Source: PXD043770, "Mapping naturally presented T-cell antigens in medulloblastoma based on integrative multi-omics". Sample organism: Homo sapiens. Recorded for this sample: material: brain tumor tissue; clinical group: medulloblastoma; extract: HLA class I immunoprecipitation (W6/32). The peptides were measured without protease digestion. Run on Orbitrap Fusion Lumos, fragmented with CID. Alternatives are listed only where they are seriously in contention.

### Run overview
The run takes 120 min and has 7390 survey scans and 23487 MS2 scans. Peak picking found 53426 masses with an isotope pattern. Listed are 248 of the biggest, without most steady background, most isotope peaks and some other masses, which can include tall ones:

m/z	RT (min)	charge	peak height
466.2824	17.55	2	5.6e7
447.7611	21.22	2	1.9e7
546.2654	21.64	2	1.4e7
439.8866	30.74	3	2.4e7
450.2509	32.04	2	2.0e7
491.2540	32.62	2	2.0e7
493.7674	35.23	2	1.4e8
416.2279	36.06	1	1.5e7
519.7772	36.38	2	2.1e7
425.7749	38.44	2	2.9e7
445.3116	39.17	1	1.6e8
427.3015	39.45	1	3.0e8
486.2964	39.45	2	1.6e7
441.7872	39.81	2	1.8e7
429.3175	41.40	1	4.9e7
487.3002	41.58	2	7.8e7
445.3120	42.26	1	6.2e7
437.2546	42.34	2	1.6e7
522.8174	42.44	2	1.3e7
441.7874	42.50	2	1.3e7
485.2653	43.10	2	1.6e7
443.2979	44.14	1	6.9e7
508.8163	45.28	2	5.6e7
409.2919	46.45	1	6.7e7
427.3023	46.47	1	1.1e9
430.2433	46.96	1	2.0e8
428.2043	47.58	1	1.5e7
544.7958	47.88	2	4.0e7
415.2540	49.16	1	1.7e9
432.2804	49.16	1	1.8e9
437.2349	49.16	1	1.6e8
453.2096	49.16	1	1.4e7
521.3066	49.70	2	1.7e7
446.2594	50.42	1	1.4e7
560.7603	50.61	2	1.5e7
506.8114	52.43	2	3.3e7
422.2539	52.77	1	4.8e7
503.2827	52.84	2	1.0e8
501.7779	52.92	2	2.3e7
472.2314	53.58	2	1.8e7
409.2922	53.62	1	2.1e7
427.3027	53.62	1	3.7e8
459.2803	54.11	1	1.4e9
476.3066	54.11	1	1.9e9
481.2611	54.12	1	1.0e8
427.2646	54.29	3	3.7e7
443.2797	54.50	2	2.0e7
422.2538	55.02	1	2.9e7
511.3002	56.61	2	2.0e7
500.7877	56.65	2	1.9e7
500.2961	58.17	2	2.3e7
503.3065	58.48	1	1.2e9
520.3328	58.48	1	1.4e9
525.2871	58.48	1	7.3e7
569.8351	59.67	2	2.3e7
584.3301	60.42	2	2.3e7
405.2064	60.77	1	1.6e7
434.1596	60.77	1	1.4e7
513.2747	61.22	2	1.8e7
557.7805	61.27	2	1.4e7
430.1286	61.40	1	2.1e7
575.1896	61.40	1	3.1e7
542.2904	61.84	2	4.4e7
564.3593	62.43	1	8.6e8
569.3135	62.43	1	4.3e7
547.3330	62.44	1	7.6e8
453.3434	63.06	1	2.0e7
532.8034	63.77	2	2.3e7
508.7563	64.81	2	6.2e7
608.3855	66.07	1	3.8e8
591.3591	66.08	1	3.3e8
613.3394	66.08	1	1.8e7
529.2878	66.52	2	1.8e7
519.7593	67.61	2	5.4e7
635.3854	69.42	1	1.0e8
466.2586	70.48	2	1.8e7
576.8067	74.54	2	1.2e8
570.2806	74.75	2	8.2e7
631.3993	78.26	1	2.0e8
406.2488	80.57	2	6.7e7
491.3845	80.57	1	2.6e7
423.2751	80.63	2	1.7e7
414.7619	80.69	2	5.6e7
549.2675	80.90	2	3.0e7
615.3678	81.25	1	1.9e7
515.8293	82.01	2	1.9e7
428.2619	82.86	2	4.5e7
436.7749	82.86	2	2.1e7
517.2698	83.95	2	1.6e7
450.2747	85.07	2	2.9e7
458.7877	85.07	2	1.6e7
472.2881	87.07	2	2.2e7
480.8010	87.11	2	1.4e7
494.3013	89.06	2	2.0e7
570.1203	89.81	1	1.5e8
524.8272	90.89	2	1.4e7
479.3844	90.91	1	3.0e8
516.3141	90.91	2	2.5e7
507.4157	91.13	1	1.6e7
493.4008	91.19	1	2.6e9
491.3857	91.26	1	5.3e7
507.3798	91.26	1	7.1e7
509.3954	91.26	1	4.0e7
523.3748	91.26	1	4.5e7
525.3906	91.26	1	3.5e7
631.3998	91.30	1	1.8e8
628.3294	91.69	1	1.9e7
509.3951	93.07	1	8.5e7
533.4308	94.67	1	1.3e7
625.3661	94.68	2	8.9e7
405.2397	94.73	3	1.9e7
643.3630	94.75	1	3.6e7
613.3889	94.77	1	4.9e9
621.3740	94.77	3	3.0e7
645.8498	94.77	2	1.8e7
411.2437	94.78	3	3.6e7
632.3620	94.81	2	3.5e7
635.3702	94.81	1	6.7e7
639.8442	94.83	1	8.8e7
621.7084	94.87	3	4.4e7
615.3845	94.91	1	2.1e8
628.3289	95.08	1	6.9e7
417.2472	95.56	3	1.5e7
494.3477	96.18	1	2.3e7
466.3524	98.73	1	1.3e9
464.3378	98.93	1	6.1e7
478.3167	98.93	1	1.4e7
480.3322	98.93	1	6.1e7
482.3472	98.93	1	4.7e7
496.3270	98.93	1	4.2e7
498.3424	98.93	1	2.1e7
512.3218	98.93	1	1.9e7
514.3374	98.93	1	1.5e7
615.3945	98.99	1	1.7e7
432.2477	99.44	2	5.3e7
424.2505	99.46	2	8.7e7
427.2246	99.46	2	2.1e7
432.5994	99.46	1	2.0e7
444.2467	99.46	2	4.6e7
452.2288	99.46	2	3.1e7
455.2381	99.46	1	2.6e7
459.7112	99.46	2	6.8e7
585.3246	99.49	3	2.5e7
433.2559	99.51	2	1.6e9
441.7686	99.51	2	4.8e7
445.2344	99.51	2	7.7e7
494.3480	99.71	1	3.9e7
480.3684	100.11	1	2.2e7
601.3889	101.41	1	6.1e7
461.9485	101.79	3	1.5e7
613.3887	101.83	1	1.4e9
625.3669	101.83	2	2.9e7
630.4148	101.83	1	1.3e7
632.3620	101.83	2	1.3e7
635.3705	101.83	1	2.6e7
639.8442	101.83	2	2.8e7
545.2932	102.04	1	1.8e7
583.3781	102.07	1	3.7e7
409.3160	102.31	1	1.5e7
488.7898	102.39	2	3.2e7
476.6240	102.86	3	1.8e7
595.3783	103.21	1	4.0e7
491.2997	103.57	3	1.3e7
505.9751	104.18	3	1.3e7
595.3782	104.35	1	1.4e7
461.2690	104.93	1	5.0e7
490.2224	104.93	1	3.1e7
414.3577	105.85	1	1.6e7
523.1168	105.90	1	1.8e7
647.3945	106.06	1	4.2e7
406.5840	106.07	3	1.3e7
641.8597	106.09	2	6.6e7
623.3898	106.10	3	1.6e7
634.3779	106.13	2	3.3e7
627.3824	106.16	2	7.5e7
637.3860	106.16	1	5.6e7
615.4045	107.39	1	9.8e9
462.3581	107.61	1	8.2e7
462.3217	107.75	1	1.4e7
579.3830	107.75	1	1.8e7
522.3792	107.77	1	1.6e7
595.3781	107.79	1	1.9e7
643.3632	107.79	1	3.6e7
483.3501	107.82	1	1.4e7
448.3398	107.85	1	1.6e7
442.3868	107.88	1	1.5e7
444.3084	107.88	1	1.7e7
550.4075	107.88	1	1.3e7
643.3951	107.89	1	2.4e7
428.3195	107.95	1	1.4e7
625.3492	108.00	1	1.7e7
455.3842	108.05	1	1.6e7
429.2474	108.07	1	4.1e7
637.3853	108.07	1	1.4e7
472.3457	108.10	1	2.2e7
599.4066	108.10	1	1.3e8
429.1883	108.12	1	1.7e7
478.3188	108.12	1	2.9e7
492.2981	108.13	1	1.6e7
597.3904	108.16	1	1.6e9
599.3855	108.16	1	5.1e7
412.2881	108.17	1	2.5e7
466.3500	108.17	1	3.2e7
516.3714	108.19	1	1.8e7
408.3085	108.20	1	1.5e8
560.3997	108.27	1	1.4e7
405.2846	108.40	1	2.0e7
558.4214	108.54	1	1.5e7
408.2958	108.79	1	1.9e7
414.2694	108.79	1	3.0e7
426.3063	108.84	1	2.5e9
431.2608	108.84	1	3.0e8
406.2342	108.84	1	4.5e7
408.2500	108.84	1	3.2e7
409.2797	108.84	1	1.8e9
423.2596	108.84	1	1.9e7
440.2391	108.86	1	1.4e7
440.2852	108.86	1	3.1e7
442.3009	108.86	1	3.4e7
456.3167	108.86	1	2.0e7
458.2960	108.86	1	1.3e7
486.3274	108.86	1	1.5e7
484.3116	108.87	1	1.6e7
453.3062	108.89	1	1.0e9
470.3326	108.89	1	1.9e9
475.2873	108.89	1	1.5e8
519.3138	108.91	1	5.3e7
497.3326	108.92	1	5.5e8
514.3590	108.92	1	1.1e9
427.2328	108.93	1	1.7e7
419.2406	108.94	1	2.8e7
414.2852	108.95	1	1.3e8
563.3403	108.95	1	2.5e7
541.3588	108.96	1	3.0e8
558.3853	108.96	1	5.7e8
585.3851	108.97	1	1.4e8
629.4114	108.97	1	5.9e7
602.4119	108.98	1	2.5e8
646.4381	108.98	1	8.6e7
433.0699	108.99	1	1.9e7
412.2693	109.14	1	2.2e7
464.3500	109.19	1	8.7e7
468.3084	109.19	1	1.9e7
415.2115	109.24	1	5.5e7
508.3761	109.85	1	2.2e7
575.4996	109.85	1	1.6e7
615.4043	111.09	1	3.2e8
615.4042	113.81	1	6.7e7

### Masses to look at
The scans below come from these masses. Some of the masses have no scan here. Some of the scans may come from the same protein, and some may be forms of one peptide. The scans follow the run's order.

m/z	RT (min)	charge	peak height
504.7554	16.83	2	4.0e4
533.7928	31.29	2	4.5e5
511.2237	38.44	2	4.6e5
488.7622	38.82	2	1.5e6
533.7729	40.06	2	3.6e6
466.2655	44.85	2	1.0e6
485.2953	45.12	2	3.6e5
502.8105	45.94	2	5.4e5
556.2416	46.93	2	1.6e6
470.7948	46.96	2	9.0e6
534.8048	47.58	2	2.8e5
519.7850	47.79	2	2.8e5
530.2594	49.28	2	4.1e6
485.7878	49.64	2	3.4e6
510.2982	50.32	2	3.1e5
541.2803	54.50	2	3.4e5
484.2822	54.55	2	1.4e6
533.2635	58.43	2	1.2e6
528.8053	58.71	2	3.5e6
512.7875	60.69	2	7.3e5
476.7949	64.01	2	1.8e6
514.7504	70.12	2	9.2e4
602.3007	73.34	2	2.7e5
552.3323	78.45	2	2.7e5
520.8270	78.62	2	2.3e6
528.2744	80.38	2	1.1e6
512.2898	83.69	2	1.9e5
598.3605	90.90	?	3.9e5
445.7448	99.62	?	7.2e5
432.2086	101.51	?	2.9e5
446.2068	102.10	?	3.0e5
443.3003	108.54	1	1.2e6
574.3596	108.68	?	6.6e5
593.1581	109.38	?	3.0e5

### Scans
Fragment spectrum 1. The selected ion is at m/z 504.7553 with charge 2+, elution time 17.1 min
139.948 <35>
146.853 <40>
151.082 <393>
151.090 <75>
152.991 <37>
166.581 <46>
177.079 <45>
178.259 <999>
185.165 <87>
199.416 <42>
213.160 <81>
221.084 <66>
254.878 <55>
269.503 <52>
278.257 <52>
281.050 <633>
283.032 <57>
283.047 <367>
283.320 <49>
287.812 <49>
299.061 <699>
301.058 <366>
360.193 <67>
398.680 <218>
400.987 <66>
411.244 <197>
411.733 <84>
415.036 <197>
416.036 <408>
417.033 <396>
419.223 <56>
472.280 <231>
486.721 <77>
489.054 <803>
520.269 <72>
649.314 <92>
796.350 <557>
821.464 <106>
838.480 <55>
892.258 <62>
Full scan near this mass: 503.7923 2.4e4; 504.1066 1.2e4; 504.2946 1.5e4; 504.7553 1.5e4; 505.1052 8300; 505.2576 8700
Match: IVM(ox)ETGNTK
ID confidence: 0.99
Protein: Pleiotropic regulator 1 (PLRG1, O43660)
Ion assignments: 419.223 [y4] | 520.269 [y5] | 649.314 [y6] | 796.350 [y7] | 398.680 [y7++] | 213.160 [b2] | 360.193 [b3] | 185.165 [a2]

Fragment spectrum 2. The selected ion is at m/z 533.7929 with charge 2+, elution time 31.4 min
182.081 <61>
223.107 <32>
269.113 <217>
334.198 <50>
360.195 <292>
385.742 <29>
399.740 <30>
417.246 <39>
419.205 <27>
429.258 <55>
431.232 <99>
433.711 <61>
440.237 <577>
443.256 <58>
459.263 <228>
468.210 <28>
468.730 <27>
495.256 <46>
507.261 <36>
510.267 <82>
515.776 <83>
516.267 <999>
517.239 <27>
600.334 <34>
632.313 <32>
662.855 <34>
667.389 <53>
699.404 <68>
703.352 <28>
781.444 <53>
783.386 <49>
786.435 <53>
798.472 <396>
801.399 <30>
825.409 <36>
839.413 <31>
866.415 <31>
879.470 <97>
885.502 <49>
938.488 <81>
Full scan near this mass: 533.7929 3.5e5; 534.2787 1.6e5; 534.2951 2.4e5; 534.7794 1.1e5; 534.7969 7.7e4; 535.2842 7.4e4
Match: KVKEDVVSY
ID confidence: 0.99
Protein: Unconventional myosin-VIIa (MYO7A, Q13402)
Ion assignments: 182.081 [y1] | 269.113 [y2] | 839.413 [y7] | 938.488 [y8] | 600.334 [b5] | 699.404 [b6] | 798.472 [b7] | 399.740 [b7++] | 885.502 [b8] | 443.256 [b8++] | 781.444 [b7-NH3]

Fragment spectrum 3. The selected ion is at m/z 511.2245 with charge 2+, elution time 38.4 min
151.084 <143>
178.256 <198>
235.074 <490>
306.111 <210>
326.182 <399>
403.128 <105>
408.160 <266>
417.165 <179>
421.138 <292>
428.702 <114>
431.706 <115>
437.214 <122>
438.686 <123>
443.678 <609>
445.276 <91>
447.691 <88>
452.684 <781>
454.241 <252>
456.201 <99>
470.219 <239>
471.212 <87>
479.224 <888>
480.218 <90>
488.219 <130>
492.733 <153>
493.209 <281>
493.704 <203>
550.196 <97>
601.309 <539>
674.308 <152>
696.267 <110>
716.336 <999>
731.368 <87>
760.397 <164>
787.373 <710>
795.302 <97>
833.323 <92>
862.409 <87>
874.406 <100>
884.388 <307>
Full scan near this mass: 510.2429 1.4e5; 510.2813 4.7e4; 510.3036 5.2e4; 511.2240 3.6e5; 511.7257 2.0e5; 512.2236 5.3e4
Match: M(ox)SADFQHAV
ID confidence: 0.99
Protein: Pyridoxal phosphate homeostasis protein (PLPBP, O94903)
Ion assignments: 326.182 [y3] | 454.241 [y4] | 601.309 [y5] | 716.336 [y6] | 787.373 [y7] | 874.406 [y8] | 235.074 [b2] | 306.111 [b3] | 421.138 [b4] | 696.267 [b6] | 833.323 [b7] | 417.165 [b7++] | 452.684 [b8++] | 437.214 [y4-NH3] | 428.702 [y8-H2O++] | 403.128 [b4-H2O] | 550.196 [b5-H2O] | 408.160 [b7-H2O++] | 443.678 [b8-H2O++] | 479.224 [parent-CH4SO++]

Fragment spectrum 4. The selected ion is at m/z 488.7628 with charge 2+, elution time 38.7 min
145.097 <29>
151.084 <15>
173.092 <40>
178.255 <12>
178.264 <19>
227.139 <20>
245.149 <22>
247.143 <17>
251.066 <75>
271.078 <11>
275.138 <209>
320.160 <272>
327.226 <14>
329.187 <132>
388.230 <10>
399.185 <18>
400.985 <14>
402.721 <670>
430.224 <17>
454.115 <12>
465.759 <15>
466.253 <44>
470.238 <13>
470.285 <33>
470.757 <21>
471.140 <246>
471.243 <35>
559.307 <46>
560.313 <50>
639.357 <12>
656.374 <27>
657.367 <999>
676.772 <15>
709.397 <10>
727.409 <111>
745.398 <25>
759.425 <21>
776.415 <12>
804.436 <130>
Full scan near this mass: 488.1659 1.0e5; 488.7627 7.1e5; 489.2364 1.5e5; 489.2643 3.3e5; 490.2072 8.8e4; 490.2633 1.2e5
Match: TAFPATRNV
ID confidence: 0.99
Protein: ER membrane protein complex subunit 1 (EMC1, Q8N766)
Ion assignments: 388.230 [y3] | 560.313 [y5] | 657.367 [y6] | 329.187 [y6++] | 804.436 [y7] | 402.721 [y7++] | 173.092 [b2] | 320.160 [b3] | 745.398 [b7] | 430.224 [b8++] | 639.357 [y6-H2O] | 470.238 [b5-H2O] | 145.097 [a2]

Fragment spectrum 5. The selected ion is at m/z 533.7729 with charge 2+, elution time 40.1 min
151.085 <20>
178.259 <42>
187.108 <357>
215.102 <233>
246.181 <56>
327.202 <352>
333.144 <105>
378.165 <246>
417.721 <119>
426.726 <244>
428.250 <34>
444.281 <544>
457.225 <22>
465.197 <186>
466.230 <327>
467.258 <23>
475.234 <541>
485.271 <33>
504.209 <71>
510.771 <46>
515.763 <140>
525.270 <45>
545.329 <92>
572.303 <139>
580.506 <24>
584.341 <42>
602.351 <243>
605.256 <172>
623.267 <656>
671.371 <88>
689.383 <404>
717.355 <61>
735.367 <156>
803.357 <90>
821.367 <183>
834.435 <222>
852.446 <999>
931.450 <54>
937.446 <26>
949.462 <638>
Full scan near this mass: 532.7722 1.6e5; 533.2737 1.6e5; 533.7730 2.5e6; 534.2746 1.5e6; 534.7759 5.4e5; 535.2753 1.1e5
Match: DVYSGTPTKV
ID confidence: 0.99
Protein: Histone RNA hairpin-binding protein (SLBP, Q14493)
Ion assignments: 246.181 [y2] | 444.281 [y4] | 545.329 [y5] | 602.351 [y6] | 689.383 [y7] | 852.446 [y8] | 426.726 [y8++] | 215.102 [b2] | 378.165 [b3] | 465.197 [b4] | 623.267 [b6] | 821.367 [b8] | 949.462 [b9] | 475.234 [b9++] | 584.341 [y6-H2O] | 671.371 [y7-H2O] | 834.435 [y8-H2O] | 417.721 [y8-H2O++] | 467.258 [y9-H2O++] | 504.209 [b5-H2O] | 605.256 [b6-H2O] | 803.357 [b8-H2O] | 931.450 [b9-H2O] | 466.230 [b9-H2O++] | 187.108 [a2] | 327.202 [int. PTK] | 428.250 [int. TPTK]

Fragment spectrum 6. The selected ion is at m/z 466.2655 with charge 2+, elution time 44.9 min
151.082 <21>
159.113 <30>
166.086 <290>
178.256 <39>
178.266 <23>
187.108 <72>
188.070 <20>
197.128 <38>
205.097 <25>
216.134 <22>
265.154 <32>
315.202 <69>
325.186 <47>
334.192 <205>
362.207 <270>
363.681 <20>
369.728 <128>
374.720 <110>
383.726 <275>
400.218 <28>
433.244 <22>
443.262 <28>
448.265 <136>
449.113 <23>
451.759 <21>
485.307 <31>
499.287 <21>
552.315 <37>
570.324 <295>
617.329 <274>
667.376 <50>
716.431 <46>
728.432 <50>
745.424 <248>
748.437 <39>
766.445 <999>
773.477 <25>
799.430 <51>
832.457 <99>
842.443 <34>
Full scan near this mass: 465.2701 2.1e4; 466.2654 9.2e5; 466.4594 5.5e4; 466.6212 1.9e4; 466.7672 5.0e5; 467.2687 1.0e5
Match: VSKPSAPVF
ID confidence: 0.99
Protein: Protein virilizer homolog (VIRMA, Q69YN4)
Ion assignments: 166.086 [y1] | 265.154 [y2] | 362.207 [y3] | 433.244 [y4] | 617.329 [y6] | 745.424 [y7] | 832.457 [y8] | 187.108 [b2] | 315.202 [b3] | 499.287 [b5] | 570.324 [b6] | 667.376 [b7] | 334.192 [b7++] | 766.445 [b8] | 383.726 [b8++] | 552.315 [b6-H2O] | 325.186 [b7-H2O++] | 748.437 [b8-H2O] | 374.720 [b8-H2O++] | 159.113 [a2] | 197.128 [int. PV] | 216.134 [int. SK] | 400.218 [int. SKPS]

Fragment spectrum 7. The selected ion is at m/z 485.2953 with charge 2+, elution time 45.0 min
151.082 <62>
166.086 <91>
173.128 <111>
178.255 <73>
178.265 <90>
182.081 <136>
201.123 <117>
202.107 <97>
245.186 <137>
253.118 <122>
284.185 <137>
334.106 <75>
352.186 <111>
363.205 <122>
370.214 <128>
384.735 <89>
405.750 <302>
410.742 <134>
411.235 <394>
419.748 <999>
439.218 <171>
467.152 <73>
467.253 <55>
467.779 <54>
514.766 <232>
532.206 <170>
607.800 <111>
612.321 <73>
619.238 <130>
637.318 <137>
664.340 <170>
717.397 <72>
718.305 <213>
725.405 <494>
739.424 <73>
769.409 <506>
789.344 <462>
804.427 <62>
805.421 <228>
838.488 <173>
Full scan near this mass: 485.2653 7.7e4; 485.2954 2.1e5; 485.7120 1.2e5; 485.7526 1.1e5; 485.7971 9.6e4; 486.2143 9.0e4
Match: VRNGGQILI
ID confidence: 0.98
Protein: Protein SEC13 homolog (SEC13, P55735)
Ion assignments: 245.186 [y2] | 612.321 [b6] | 725.405 [b7] | 363.205 [b7++] | 838.488 [b8] | 419.748 [b8++] | 410.742 [b8-H2O++] | 411.235 [b8-NH3++]

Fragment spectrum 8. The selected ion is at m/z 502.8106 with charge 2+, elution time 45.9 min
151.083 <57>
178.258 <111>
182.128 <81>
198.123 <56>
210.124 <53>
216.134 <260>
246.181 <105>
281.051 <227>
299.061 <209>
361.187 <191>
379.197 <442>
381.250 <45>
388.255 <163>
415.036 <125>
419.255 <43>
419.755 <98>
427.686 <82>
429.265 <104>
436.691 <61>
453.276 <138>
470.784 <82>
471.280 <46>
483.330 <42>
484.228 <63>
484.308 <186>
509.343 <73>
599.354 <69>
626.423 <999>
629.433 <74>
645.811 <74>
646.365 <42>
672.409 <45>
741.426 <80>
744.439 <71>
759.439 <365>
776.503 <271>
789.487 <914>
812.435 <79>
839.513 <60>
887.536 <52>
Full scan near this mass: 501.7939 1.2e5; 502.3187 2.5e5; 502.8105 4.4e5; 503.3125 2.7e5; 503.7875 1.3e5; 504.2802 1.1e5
Match: SKYPGLIKV
ID confidence: 0.99
Protein: Uncharacterized protein KIAA1755 (KIAA1755, Q5JYT7)
Ion assignments: 246.181 [y2] | 626.423 [y6] | 789.487 [y7] | 216.134 [b2] | 379.197 [b3] | 759.439 [b7] | 887.536 [b8] | 198.123 [b2-H2O] | 361.187 [b3-H2O] | 741.426 [b7-H2O] | 381.250 [int. PGLI] | 509.343 [int. PGLIK]

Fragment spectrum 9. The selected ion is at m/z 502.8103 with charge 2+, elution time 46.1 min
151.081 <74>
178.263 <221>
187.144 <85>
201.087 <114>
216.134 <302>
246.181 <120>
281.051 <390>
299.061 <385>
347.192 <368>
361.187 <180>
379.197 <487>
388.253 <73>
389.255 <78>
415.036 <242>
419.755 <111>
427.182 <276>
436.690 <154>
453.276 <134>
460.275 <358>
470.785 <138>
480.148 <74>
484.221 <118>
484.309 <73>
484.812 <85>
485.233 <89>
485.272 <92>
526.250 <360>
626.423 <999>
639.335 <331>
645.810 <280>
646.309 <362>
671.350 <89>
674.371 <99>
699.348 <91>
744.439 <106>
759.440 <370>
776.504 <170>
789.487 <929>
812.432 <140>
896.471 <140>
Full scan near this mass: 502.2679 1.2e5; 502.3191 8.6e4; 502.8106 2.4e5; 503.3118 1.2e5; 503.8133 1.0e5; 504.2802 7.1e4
The same precursor as scan 8 and at about the same time. Shared peaks include scan 8's b2, b3, b7, y2, y6 and y7.
Match: SKYPGLIKV
ID confidence: 0.90
Protein: Uncharacterized protein KIAA1755 (KIAA1755, Q5JYT7)
Ion assignments: 246.181 [y2] | 626.423 [y6] | 789.487 [y7] | 216.134 [b2] | 379.197 [b3] | 759.440 [b7] | 361.187 [b3-H2O]

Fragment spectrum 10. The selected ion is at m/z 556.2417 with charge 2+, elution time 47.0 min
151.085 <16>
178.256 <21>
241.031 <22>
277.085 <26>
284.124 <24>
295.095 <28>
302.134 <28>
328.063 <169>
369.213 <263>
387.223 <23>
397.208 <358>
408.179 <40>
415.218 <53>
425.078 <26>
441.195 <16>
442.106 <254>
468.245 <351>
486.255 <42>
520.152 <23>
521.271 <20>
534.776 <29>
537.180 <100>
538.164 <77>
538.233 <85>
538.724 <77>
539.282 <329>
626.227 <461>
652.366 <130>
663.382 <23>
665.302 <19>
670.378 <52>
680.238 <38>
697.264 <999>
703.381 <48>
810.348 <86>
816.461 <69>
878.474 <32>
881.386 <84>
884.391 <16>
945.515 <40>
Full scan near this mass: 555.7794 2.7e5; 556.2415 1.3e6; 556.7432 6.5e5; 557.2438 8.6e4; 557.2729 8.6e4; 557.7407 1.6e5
Match: not identified

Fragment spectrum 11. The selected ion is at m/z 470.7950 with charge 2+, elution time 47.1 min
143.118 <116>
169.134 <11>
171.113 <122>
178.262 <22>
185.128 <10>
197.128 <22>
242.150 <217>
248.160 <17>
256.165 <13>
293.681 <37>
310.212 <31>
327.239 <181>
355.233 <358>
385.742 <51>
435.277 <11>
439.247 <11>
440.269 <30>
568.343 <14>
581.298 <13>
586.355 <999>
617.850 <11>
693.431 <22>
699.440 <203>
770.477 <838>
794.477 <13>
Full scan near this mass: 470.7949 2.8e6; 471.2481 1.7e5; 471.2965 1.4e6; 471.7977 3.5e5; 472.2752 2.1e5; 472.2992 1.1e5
Match: AVALPLQTK
ID confidence: 0.99
Protein: Pleiotropic regulator 1 (PLRG1, O43660)
Ion assignments: 248.160 [y2] | 586.355 [y5] | 293.681 [y5++] | 699.440 [y6] | 770.477 [y7] | 385.742 [y7++] | 435.277 [y8++] | 171.113 [b2] | 242.150 [b3] | 355.233 [b4] | 693.431 [b7] | 794.477 [b8] | 568.343 [y5-H2O] | 143.118 [a2] | 327.239 [a4] | 185.128 [int. AL]

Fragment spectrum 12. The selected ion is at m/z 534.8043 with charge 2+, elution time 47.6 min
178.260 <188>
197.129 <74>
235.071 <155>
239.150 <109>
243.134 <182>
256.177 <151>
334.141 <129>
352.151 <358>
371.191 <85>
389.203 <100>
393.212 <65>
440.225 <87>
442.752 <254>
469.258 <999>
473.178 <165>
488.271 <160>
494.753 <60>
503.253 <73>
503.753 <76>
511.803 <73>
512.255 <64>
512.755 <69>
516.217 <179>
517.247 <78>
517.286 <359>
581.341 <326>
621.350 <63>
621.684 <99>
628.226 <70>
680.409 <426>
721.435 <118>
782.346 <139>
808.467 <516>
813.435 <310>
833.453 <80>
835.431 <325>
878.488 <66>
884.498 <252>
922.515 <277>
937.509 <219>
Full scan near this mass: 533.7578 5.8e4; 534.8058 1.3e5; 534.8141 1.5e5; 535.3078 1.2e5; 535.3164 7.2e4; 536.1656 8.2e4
Match: VRPEVVQEI
ID confidence: 0.99
Protein: Kinase suppressor of Ras 1 (KSR1, Q8IVT5)
Ion assignments: 389.203 [y3] | 488.271 [y4] | 813.435 [y7] | 256.177 [b2] | 581.341 [b5] | 680.409 [b6] | 808.467 [b7] | 937.509 [b8] | 469.258 [b8++] | 243.134 [y2-H2O] | 371.191 [y3-H2O] | 239.150 [b2-NH3]

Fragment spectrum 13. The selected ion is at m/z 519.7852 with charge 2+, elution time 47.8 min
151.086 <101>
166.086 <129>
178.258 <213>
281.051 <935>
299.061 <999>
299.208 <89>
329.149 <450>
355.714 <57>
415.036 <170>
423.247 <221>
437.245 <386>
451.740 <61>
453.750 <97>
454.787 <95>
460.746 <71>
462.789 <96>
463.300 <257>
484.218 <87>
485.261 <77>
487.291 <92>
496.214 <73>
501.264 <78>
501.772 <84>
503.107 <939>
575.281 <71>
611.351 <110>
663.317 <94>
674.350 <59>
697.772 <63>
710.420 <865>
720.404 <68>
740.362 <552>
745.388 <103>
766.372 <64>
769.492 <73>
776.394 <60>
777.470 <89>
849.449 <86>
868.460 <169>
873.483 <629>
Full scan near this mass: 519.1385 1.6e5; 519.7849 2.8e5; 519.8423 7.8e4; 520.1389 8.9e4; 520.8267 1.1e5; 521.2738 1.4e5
Match: VAKPSQVYF
ID confidence: 0.99
Protein: Integrin alpha-6 (ITGA6, P23229)
Ion assignments: 166.086 [y1] | 329.149 [y2] | 740.362 [y6] | 868.460 [y7] | 299.208 [b3] | 611.351 [b6] | 710.420 [b7] | 355.714 [b7++] | 873.483 [b8] | 437.245 [b8++] | 575.281 [int. PSQVY]

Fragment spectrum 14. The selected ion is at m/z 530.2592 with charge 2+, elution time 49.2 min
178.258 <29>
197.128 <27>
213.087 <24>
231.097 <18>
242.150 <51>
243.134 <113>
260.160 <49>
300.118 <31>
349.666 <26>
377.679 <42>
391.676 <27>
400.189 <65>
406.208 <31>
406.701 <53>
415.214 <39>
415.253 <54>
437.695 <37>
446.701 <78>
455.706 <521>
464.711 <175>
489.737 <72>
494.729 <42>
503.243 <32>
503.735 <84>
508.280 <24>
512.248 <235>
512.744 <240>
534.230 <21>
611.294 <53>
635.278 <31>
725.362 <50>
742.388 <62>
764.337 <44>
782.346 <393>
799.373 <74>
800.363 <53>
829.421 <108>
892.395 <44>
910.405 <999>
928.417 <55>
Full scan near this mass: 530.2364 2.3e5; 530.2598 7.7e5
Match: ETSPHTFQL
ID confidence: 0.99
Protein: Protein virilizer homolog (VIRMA, Q69YN4)
Ion assignments: 260.160 [y2] | 508.280 [y4] | 742.388 [y6] | 829.421 [y7] | 415.214 [y7++] | 231.097 [b2] | 800.363 [b7] | 928.417 [b8] | 464.711 [b8++] | 242.150 [y2-H2O] | 243.134 [y2-NH3] | 725.362 [y6-NH3] | 406.208 [y7-H2O++] | 406.701 [y7-NH3++] | 213.087 [b2-H2O] | 300.118 [b3-H2O] | 534.230 [b5-H2O] | 635.278 [b6-H2O] | 782.346 [b7-H2O] | 391.676 [b7-H2O++] | 910.405 [b8-H2O] | 455.706 [b8-H2O++] | 611.294 [int. PHTFQ]

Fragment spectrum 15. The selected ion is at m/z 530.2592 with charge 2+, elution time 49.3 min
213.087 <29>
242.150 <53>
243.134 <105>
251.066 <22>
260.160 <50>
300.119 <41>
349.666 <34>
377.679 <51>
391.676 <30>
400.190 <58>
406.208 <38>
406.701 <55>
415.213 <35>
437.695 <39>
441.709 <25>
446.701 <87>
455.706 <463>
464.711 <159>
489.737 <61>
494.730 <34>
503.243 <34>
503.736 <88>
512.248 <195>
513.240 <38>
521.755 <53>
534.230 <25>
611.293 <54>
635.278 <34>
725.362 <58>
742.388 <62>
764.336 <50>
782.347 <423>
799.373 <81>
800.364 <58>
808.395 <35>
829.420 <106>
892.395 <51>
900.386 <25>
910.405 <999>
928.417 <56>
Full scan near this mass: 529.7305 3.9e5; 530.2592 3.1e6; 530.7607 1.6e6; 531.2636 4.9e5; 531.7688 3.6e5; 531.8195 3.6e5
Same precursor as scan 14 and at about the same time. Shared peaks include scan 14's b7, b8, b8++, y2, y6, y7 and y7++.
Match: ETSPHTFQL
ID confidence: 0.99
Protein: Protein virilizer homolog (VIRMA, Q69YN4)
Ion assignments: 260.160 [y2] | 742.388 [y6] | 829.420 [y7] | 415.213 [y7++] | 800.364 [b7] | 928.417 [b8] | 464.711 [b8++] | 242.150 [y2-H2O] | 243.134 [y2-NH3] | 725.362 [y6-NH3] | 406.208 [y7-H2O++] | 406.701 [y7-NH3++] | 213.087 [b2-H2O] | 300.119 [b3-H2O] | 534.230 [b5-H2O] | 635.278 [b6-H2O] | 782.347 [b7-H2O] | 391.676 [b7-H2O++] | 910.405 [b8-H2O] | 455.706 [b8-H2O++] | 611.293 [int. PHTFQ]

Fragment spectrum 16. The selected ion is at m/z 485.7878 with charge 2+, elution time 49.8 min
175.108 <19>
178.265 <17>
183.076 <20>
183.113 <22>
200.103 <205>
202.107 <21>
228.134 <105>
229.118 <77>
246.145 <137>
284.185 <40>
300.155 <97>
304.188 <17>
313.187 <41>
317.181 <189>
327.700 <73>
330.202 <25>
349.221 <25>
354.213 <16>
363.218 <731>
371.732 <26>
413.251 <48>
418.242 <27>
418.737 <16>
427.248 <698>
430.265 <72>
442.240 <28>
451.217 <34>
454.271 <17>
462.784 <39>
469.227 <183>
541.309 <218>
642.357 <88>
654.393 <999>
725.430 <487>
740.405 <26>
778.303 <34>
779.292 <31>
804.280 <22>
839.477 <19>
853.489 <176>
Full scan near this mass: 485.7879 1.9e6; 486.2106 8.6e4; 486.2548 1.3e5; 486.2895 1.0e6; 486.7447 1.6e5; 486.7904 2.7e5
Match: RVADVIAQV
ID confidence: 0.99
Protein: Transient receptor potential cation channel subfamily M member 2 (TRPM2, O94759)
Ion assignments: 246.145 [y2] | 317.181 [y3] | 430.265 [y4] | 442.240 [b4] | 541.309 [b5] | 654.393 [b6] | 327.700 [b6++] | 725.430 [b7] | 363.218 [b7++] | 853.489 [b8] | 427.248 [b8++] | 228.134 [y2-H2O] | 229.118 [y2-NH3] | 300.155 [y3-NH3] | 354.213 [b7-H2O++] | 418.242 [b8-H2O++] | 418.737 [b8-NH3++] | 200.103 [int. AQ] | 313.187 [int. IAQ]

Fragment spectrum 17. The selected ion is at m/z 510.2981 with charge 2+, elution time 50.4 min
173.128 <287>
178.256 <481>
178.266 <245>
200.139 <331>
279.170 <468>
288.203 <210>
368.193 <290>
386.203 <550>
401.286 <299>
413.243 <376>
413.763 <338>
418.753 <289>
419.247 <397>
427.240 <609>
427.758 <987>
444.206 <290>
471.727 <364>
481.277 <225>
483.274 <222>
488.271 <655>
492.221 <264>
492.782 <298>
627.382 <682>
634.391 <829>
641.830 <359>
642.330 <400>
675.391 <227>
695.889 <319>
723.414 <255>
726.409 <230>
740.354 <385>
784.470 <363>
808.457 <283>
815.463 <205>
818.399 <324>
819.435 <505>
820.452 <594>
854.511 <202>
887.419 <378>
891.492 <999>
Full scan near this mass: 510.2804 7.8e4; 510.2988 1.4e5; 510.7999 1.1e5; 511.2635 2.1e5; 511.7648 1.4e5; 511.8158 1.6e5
Match: KAADLKNLF
ID confidence: 0.99
Protein: SAFB-like transcription modulator (SLTM, Q9NWH9)
Ion assignments: 279.170 [y2] | 634.391 [y5] | 820.452 [y7] | 891.492 [y8] | 200.139 [b2] | 386.203 [b4] | 627.382 [b6] | 854.511 [b8] | 427.758 [b8++] | 368.193 [b4-H2O] | 481.277 [b5-H2O] | 723.414 [b7-H2O] | 418.753 [b8-H2O++] | 419.247 [b8-NH3++]

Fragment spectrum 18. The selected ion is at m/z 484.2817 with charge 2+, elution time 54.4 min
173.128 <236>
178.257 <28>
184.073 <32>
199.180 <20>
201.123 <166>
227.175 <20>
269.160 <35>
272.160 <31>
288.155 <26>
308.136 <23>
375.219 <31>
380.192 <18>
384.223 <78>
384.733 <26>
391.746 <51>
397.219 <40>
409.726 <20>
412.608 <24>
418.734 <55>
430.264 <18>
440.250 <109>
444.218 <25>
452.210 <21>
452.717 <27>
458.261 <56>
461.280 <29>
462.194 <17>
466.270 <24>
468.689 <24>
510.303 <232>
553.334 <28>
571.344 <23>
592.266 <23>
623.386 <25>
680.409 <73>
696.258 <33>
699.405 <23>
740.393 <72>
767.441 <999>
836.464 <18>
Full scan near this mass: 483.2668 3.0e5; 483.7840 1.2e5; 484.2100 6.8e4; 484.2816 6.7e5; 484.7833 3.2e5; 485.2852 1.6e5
Match: TVSGIIQHI
ID confidence: 0.99
Protein: Heat shock 70 kDa protein 12B (HSPA12B, Q96MM6)
Ion assignments: 269.160 [y2] | 397.219 [y3] | 510.303 [y4] | 623.386 [y5] | 680.409 [y6] | 767.441 [y7] | 384.223 [y7++] | 201.123 [b2] | 288.155 [b3] | 458.261 [b5] | 571.344 [b6] | 699.405 [b7] | 836.464 [b8] | 418.734 [b8++] | 380.192 [y3-NH3] | 375.219 [y7-H2O++] | 440.250 [b5-H2O] | 553.334 [b6-H2O] | 409.726 [b8-H2O++] | 173.128 [a2] | 430.264 [a5] | 199.180 [int. II-CO] | 227.175 [int. II]

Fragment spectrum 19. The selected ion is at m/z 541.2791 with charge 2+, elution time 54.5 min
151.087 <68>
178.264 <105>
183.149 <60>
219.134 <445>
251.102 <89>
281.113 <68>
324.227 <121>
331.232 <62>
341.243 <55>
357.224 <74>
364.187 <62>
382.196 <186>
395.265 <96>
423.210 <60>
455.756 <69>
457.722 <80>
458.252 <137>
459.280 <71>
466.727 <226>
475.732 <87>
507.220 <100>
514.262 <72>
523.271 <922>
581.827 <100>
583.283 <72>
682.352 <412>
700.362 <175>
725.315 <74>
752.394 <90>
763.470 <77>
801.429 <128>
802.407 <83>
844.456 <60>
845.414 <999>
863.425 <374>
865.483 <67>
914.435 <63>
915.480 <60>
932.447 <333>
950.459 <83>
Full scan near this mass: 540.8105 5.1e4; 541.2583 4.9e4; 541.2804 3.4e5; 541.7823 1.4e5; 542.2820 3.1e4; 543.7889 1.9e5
Match: ESIDRVYSL
ID confidence: 0.98
Protein: DNA replication licensing factor MCM6 (MCM6, Q14566)
Ion assignments: 219.134 [y2] | 382.196 [y3] | 752.394 [y6] | 865.483 [y7] | 700.362 [b6] | 863.425 [b7] | 950.459 [b8] | 475.732 [b8++] | 364.187 [y3-H2O] | 583.283 [b5-H2O] | 682.352 [b6-H2O] | 845.414 [b7-H2O] | 423.210 [b7-H2O++] | 932.447 [b8-H2O] | 466.727 [b8-H2O++] | 251.102 [int. YS]

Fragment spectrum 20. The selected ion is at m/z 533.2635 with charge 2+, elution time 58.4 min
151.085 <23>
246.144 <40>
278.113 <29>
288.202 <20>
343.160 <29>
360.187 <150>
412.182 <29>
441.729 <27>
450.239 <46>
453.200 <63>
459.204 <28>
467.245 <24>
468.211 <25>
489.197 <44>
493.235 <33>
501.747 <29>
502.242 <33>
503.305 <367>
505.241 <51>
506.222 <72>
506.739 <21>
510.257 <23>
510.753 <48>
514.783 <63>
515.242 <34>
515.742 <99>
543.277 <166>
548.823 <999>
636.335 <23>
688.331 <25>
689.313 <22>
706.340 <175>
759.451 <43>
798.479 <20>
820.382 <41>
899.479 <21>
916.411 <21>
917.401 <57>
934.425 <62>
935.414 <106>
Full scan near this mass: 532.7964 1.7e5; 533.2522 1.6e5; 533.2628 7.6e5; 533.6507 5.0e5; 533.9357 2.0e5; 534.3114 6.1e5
Match: EVSNLYNNI
ID confidence: 0.98
Protein: E3 UFM1-protein ligase 1 (UFL1, O94874)
Ion assignments: 246.144 [y2] | 360.187 [y3] | 636.335 [y5] | 543.277 [b5] | 706.340 [b6] | 820.382 [b7] | 934.425 [b8] | 343.160 [y3-NH3] | 505.241 [y4-H2O] | 506.222 [y4-NH3] | 412.182 [b4-H2O] | 688.331 [b6-H2O] | 689.313 [b6-NH3] | 916.411 [b8-H2O] | 917.401 [b8-NH3]

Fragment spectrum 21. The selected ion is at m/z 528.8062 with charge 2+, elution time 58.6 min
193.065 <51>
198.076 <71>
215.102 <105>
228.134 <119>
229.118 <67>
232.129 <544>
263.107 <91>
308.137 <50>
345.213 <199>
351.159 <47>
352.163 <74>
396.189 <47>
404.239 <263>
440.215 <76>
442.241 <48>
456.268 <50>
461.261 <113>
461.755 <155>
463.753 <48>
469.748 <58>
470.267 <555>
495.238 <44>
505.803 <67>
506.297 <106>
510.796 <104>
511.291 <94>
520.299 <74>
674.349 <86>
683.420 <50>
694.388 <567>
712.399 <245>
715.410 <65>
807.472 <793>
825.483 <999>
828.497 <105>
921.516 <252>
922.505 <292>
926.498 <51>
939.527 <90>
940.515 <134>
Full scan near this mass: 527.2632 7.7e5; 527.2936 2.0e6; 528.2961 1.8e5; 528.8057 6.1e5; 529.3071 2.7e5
Match: EVIRDVINV
ID confidence: 0.99
Protein: U11/U12 small nuclear ribonucleoprotein 48 kDa protein (SNRNP48, Q6IEG0)
Ion assignments: 232.129 [y2] | 345.213 [y3] | 715.410 [y6] | 828.497 [y7] | 229.118 [b2] | 712.399 [b6] | 825.483 [b7] | 939.527 [b8] | 470.267 [b8++] | 215.102 [y2-NH3] | 694.388 [b6-H2O] | 807.472 [b7-H2O] | 404.239 [b7-H2O++] | 921.516 [b8-H2O] | 922.505 [b8-NH3] | 461.261 [b8-H2O++] | 461.755 [b8-NH3++] | 228.134 [int. IN]

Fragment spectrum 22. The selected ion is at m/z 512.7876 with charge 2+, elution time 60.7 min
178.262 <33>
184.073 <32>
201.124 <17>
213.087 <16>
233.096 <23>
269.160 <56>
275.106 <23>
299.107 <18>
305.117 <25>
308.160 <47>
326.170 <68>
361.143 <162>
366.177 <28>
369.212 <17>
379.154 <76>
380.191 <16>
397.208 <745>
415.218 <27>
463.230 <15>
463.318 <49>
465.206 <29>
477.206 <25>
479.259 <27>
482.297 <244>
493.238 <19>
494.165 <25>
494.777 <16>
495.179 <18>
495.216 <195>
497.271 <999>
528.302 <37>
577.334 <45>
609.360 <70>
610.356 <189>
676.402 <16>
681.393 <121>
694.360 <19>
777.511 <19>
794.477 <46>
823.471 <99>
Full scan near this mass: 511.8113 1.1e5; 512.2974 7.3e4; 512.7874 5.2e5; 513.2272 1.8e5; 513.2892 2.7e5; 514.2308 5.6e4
Match: ETIAIVEHI
ID confidence: 0.99
Protein: Pyridoxal phosphate homeostasis protein (PLPBP, O94903)
Ion assignments: 269.160 [y2] | 497.271 [y4] | 610.356 [y5] | 681.393 [y6] | 794.477 [y7] | 415.218 [b4] | 528.302 [b5] | 380.191 [y3-H2O] | 479.259 [y4-H2O] | 213.087 [b2-H2O] | 326.170 [b3-H2O] | 397.208 [b4-H2O] | 609.360 [b6-H2O] | 366.177 [int. VEH]

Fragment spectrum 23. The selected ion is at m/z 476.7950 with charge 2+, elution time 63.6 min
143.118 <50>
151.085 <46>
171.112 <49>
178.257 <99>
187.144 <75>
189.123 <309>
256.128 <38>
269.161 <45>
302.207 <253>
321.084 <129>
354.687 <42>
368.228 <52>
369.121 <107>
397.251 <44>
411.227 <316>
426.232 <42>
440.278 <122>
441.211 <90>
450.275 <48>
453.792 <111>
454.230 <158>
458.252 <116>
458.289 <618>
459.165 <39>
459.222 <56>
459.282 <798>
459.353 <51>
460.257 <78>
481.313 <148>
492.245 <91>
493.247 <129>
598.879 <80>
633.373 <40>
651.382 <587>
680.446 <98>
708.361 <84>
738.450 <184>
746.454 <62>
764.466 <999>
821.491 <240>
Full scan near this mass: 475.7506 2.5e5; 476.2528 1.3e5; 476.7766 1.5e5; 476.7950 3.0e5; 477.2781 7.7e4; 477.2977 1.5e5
Match: TISHVIIGL
ID confidence: 0.85
Next best: HTVLSLIGL (confidence 0.05); SHVLTLLGL (confidence 0.05)
The fragments do not clearly separate these candidates.
Protein: RuvB-like 1 (RUVBL1, Q9Y265)
Ion assignments, assuming the first: 189.123 [y2] | 302.207 [y3] | 738.450 [y7] | 651.382 [b6] | 764.466 [b7] | 821.491 [b8] | 171.112 [y2-H2O] | 633.373 [b6-H2O] | 746.454 [b7-H2O] | 187.144 [a2]

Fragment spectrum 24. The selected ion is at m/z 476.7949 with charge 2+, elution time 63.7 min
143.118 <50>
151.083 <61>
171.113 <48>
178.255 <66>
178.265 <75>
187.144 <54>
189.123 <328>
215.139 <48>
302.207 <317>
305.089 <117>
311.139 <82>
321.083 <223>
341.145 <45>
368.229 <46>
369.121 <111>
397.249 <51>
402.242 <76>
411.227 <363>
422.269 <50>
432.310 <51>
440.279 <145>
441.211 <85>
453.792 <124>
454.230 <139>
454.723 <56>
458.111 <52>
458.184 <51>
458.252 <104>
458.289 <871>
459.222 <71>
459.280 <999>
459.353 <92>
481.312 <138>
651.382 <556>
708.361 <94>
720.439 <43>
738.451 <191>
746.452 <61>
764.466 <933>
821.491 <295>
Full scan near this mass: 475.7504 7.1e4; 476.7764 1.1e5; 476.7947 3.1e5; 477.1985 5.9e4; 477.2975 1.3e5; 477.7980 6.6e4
The same precursor as scan 23 and at about the same time. The peaks in common include that scan's b6, b7, b8, y2, y3 and y7.
Match: TISHVIIGL
ID confidence: 0.99
Protein: RuvB-like 1 (RUVBL1, Q9Y265)
Ion assignments: 189.123 [y2] | 302.207 [y3] | 738.451 [y7] | 215.139 [b2] | 651.382 [b6] | 764.466 [b7] | 821.491 [b8] | 171.113 [y2-H2O] | 720.439 [y7-H2O] | 746.452 [b7-H2O] | 402.242 [b8-H2O++] | 187.144 [a2]

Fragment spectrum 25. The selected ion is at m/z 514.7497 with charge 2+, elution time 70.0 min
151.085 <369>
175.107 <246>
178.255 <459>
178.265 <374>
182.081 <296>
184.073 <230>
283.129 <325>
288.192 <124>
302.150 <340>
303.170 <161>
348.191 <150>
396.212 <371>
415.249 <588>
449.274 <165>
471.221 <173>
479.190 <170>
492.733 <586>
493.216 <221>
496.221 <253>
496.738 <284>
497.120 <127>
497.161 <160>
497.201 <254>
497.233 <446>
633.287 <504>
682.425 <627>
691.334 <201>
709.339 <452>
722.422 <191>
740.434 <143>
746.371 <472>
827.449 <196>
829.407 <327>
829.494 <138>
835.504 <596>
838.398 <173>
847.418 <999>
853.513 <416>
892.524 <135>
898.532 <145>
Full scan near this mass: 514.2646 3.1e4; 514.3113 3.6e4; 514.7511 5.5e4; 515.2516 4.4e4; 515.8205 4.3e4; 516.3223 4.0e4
Match: ATFPDTLTY
ID confidence: 0.99
Protein: Integrin alpha-6 (ITGA6, P23229)
Ion assignments: 182.081 [y1] | 283.129 [y2] | 396.212 [y3] | 709.339 [y6] | 633.287 [b6] | 746.371 [b7] | 847.418 [b8] | 691.334 [y6-H2O] | 838.398 [y7-H2O] | 302.150 [b3-H2O] | 829.407 [b8-H2O]

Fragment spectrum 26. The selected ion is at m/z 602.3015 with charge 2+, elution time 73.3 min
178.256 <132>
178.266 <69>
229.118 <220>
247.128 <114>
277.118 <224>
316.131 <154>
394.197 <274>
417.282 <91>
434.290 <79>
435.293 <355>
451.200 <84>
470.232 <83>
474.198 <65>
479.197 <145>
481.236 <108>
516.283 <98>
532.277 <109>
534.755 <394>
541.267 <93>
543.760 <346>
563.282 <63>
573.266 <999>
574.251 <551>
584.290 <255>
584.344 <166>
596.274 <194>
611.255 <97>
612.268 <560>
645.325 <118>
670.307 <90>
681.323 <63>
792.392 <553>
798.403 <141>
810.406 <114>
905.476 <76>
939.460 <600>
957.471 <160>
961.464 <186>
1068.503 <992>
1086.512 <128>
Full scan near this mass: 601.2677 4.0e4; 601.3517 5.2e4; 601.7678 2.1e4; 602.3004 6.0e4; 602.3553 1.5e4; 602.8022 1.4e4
Match: EIYKEFFEV
ID confidence: 0.99
Protein: Menin (MEN1, O00255)
Ion assignments: 247.128 [y2] | 394.197 [y3] | 541.267 [y4] | 670.307 [y5] | 798.403 [y6] | 961.464 [y7] | 481.236 [y7++] | 810.406 [b6] | 957.471 [b7] | 1086.512 [b8] | 543.760 [b8++] | 229.118 [y2-H2O] | 516.283 [b4-H2O] | 645.325 [b5-H2O] | 792.392 [b6-H2O] | 939.460 [b7-H2O] | 470.232 [b7-H2O++] | 1068.503 [b8-H2O] | 534.755 [b8-H2O++] | 277.118 [int. EF]

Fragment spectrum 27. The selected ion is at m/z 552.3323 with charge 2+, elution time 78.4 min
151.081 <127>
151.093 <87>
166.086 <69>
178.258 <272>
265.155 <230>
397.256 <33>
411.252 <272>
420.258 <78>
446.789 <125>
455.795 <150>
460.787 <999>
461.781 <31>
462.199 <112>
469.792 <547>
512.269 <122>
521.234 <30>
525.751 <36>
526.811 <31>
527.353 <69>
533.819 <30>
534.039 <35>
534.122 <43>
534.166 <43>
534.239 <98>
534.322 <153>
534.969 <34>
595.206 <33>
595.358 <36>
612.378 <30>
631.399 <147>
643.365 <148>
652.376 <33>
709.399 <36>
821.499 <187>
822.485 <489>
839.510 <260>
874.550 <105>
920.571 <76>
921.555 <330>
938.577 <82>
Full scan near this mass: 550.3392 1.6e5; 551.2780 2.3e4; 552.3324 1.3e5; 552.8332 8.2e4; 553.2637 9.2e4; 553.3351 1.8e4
Match: QTLRIGGLVF
ID confidence: 0.90
Protein: FXYD domain-containing ion transport regulator 6 (FXYD6, Q9H0Q3) (or a close relative)
Ion assignments: 166.086 [y1] | 265.155 [y2] | 874.550 [y8] | 612.378 [b5] | 839.510 [b8] | 420.258 [b8++] | 938.577 [b9] | 469.792 [b9++] | 595.358 [b5-NH3] | 652.376 [b6-NH3] | 709.399 [b7-NH3] | 821.499 [b8-H2O] | 822.485 [b8-NH3] | 411.252 [b8-H2O++] | 920.571 [b9-H2O] | 921.555 [b9-NH3] | 460.787 [b9-H2O++]

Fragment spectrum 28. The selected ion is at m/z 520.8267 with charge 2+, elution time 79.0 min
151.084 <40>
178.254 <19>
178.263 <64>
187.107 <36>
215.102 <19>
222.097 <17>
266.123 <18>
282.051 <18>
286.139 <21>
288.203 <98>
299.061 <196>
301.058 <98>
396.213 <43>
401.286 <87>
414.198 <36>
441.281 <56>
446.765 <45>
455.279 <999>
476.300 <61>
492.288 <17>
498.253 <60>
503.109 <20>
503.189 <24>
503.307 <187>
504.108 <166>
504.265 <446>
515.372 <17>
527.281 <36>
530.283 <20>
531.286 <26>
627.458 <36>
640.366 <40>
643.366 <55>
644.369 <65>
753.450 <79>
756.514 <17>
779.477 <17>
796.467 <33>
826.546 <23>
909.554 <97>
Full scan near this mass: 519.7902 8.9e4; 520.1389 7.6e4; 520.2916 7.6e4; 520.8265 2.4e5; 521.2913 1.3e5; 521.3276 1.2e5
Match: DVAQIIIRI
ID confidence: 0.99
Protein: G2/M phase-specific E3 ubiquitin-protein ligase (G2E3, Q7L622)
Ion assignments: 288.203 [y2] | 401.286 [y3] | 627.458 [y5] | 826.546 [y7] | 215.102 [b2] | 286.139 [b3] | 414.198 [b4] | 527.281 [b5] | 640.366 [b6] | 753.450 [b7] | 909.554 [b8] | 455.279 [b8++] | 446.765 [b8-NH3++] | 187.107 [a2]

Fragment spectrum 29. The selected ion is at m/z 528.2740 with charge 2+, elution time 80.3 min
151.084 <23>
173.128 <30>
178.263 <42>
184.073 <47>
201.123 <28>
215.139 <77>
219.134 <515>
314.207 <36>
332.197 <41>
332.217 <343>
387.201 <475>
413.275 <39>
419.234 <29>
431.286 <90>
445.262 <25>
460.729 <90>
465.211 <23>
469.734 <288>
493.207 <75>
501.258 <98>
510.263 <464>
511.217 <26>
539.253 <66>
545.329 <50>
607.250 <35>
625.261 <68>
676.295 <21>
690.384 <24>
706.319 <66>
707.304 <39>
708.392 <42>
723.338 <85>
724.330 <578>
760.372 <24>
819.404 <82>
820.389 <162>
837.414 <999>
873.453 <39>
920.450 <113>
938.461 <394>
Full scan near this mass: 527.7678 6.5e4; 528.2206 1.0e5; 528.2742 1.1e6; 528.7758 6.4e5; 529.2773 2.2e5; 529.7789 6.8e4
Match: EAFYNVITV
ID confidence: 0.99
Protein: Uncharacterized protein C3orf38 (C3orf38, Q5JPI3)
Ion assignments: 219.134 [y2] | 332.217 [y3] | 431.286 [y4] | 545.329 [y5] | 708.392 [y6] | 511.217 [b4] | 625.261 [b5] | 724.330 [b6] | 837.414 [b7] | 938.461 [b8] | 201.123 [y2-H2O] | 314.207 [y3-H2O] | 413.275 [y4-H2O] | 690.384 [y6-H2O] | 493.207 [b4-H2O] | 607.250 [b5-H2O] | 706.319 [b6-H2O] | 707.304 [b6-NH3] | 819.404 [b7-H2O] | 820.389 [b7-NH3] | 920.450 [b8-H2O] | 215.139 [int. IT]
Looks chimeric with: AIFPSPM(ox)LY [z=2] - 332.197 [b3] | 539.253 [y4] | 723.338 [y6] | 760.372 [b7] | 873.453 [b8]

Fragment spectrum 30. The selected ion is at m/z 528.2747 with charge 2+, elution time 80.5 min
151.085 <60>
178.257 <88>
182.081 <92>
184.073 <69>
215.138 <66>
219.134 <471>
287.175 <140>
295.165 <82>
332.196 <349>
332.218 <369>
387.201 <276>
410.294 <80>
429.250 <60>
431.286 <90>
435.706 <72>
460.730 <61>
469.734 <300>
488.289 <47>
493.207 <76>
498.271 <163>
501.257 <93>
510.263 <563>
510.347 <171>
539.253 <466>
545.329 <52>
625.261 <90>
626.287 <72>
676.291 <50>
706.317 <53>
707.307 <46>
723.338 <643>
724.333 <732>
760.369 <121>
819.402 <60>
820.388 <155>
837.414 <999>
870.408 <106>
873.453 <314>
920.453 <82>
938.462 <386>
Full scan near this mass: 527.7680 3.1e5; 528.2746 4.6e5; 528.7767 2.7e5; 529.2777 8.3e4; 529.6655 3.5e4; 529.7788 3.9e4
Same precursor as scan 29 and at about the same time. Shared peaks include that scan's b5, b6, b7, b8, y2, y3, y4 and y5.
Match: EAFYNVITV
ID confidence: 0.99
Protein: Uncharacterized protein C3orf38 (C3orf38, Q5JPI3)
Ion assignments: 219.134 [y2] | 332.218 [y3] | 431.286 [y4] | 545.329 [y5] | 625.261 [b5] | 724.333 [b6] | 837.414 [b7] | 938.462 [b8] | 493.207 [b4-H2O] | 706.317 [b6-H2O] | 707.307 [b6-NH3] | 819.402 [b7-H2O] | 820.388 [b7-NH3] | 920.453 [b8-H2O] | 215.138 [int. IT]
Looks chimeric with: AIFPSPM(ox)LY [z=2] - 182.081 [y1] | 295.165 [y2] | 332.196 [b3] | 429.250 [b4] | 539.253 [y4] | 626.287 [y5] | 723.338 [y6] | 760.369 [b7] | 870.408 [y7] | 873.453 [b8]

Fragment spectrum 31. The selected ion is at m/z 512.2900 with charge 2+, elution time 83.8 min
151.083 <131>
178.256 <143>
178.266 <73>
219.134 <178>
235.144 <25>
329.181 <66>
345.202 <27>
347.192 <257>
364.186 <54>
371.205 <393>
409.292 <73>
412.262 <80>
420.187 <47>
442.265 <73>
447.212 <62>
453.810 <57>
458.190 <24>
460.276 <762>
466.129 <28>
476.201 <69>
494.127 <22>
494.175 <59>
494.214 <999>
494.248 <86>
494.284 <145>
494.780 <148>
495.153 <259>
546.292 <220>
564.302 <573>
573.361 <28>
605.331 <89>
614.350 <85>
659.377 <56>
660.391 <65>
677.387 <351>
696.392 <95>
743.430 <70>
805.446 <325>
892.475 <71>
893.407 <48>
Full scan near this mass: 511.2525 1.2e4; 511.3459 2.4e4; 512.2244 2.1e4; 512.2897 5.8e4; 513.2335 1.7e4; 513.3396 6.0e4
Match: YVTSILQSL
ID confidence: 0.99
Protein: Protein virilizer homolog (VIRMA, Q69YN4)
Ion assignments: 219.134 [y2] | 347.192 [y3] | 460.276 [y4] | 573.361 [y5] | 660.391 [y6] | 364.186 [b3] | 564.302 [b5] | 677.387 [b6] | 805.446 [b7] | 892.475 [b8] | 329.181 [y3-H2O] | 442.265 [y4-H2O] | 743.430 [y7-H2O] | 546.292 [b5-H2O] | 659.377 [b6-H2O] | 235.144 [a2]

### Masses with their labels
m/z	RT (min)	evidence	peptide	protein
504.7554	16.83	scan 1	IVM(ox)ETGNTK	PLRG1
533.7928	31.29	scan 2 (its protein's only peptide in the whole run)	KVKEDVVSY	MYO7A (rests on one peptide)
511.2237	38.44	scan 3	M(ox)SADFQHAV	PLPBP
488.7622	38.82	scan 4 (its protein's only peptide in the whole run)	TAFPATRNV	EMC1 (rests on one peptide)
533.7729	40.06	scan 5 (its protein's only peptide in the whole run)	DVYSGTPTKV	SLBP (rests on one peptide)
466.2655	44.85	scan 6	VSKPSAPVF	VIRMA
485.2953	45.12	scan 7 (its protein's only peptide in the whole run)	VRNGGQILI	SEC13 (rests on one peptide)
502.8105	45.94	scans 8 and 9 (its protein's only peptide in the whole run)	SKYPGLIKV	KIAA1755 (rests on one peptide)
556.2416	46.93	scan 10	unknown	-
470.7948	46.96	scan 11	AVALPLQTK	PLRG1
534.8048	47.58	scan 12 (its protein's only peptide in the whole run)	VRPEVVQEI	KSR1 (rests on one peptide)
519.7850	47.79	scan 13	VAKPSQVYF	ITGA6
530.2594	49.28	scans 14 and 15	ETSPHTFQL	VIRMA
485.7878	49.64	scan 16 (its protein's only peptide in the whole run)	RVADVIAQV	TRPM2 (rests on one peptide)
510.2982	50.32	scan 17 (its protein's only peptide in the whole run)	KAADLKNLF	SLTM (rests on one peptide)
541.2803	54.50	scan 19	ESIDRVYSL	MCM6
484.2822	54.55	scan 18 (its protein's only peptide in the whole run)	TVSGIIQHI	HSPA12B (rests on one peptide)
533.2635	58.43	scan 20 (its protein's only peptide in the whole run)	EVSNLYNNI	UFL1 (rests on one peptide)
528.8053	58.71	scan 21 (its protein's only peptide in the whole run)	EVIRDVINV	SNRNP48 (rests on one peptide)
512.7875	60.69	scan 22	ETIAIVEHI	PLPBP
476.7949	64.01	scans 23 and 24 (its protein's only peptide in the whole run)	TISHVIIGL	RUVBL1 (rests on one peptide)
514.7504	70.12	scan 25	ATFPDTLTY	ITGA6
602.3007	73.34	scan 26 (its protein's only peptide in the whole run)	EIYKEFFEV	MEN1 (rests on one peptide)
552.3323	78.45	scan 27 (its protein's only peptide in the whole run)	QTLRIGGLVF	FXYD6 (or a close relative) (rests on one peptide)
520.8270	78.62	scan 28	DVAQIIIRI	G2E3
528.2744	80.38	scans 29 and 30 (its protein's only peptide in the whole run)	EAFYNVITV	C3orf38 (rests on one peptide)
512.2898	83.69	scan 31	YVTSILQSL	VIRMA
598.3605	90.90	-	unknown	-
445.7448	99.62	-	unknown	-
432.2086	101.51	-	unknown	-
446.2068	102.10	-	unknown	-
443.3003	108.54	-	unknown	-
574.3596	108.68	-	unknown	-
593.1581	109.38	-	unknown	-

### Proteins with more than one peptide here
- Scans 1 and 11: 2 peptides of Pleiotropic regulator 1 (PLRG1, O43660). These scans cover residues 127-135 and 165-173 of its 514 residues.
- Scans 3 and 22: 2 peptides of Pyridoxal phosphate homeostasis protein (PLPBP, O94903). These scans cover residues 160-168 and 225-233 of its 275 residues.
- Scans 6, 14, 15 and 31: 3 peptides of Protein virilizer homolog (VIRMA, Q69YN4). These scans cover residues 61-69, 76-84 and 1282-1290 of its 1812 residues.
- Scans 13 and 25: 2 peptides of Integrin alpha-6 (ITGA6, P23229). These scans cover residues 741-749 and 841-849 of its 1130 residues.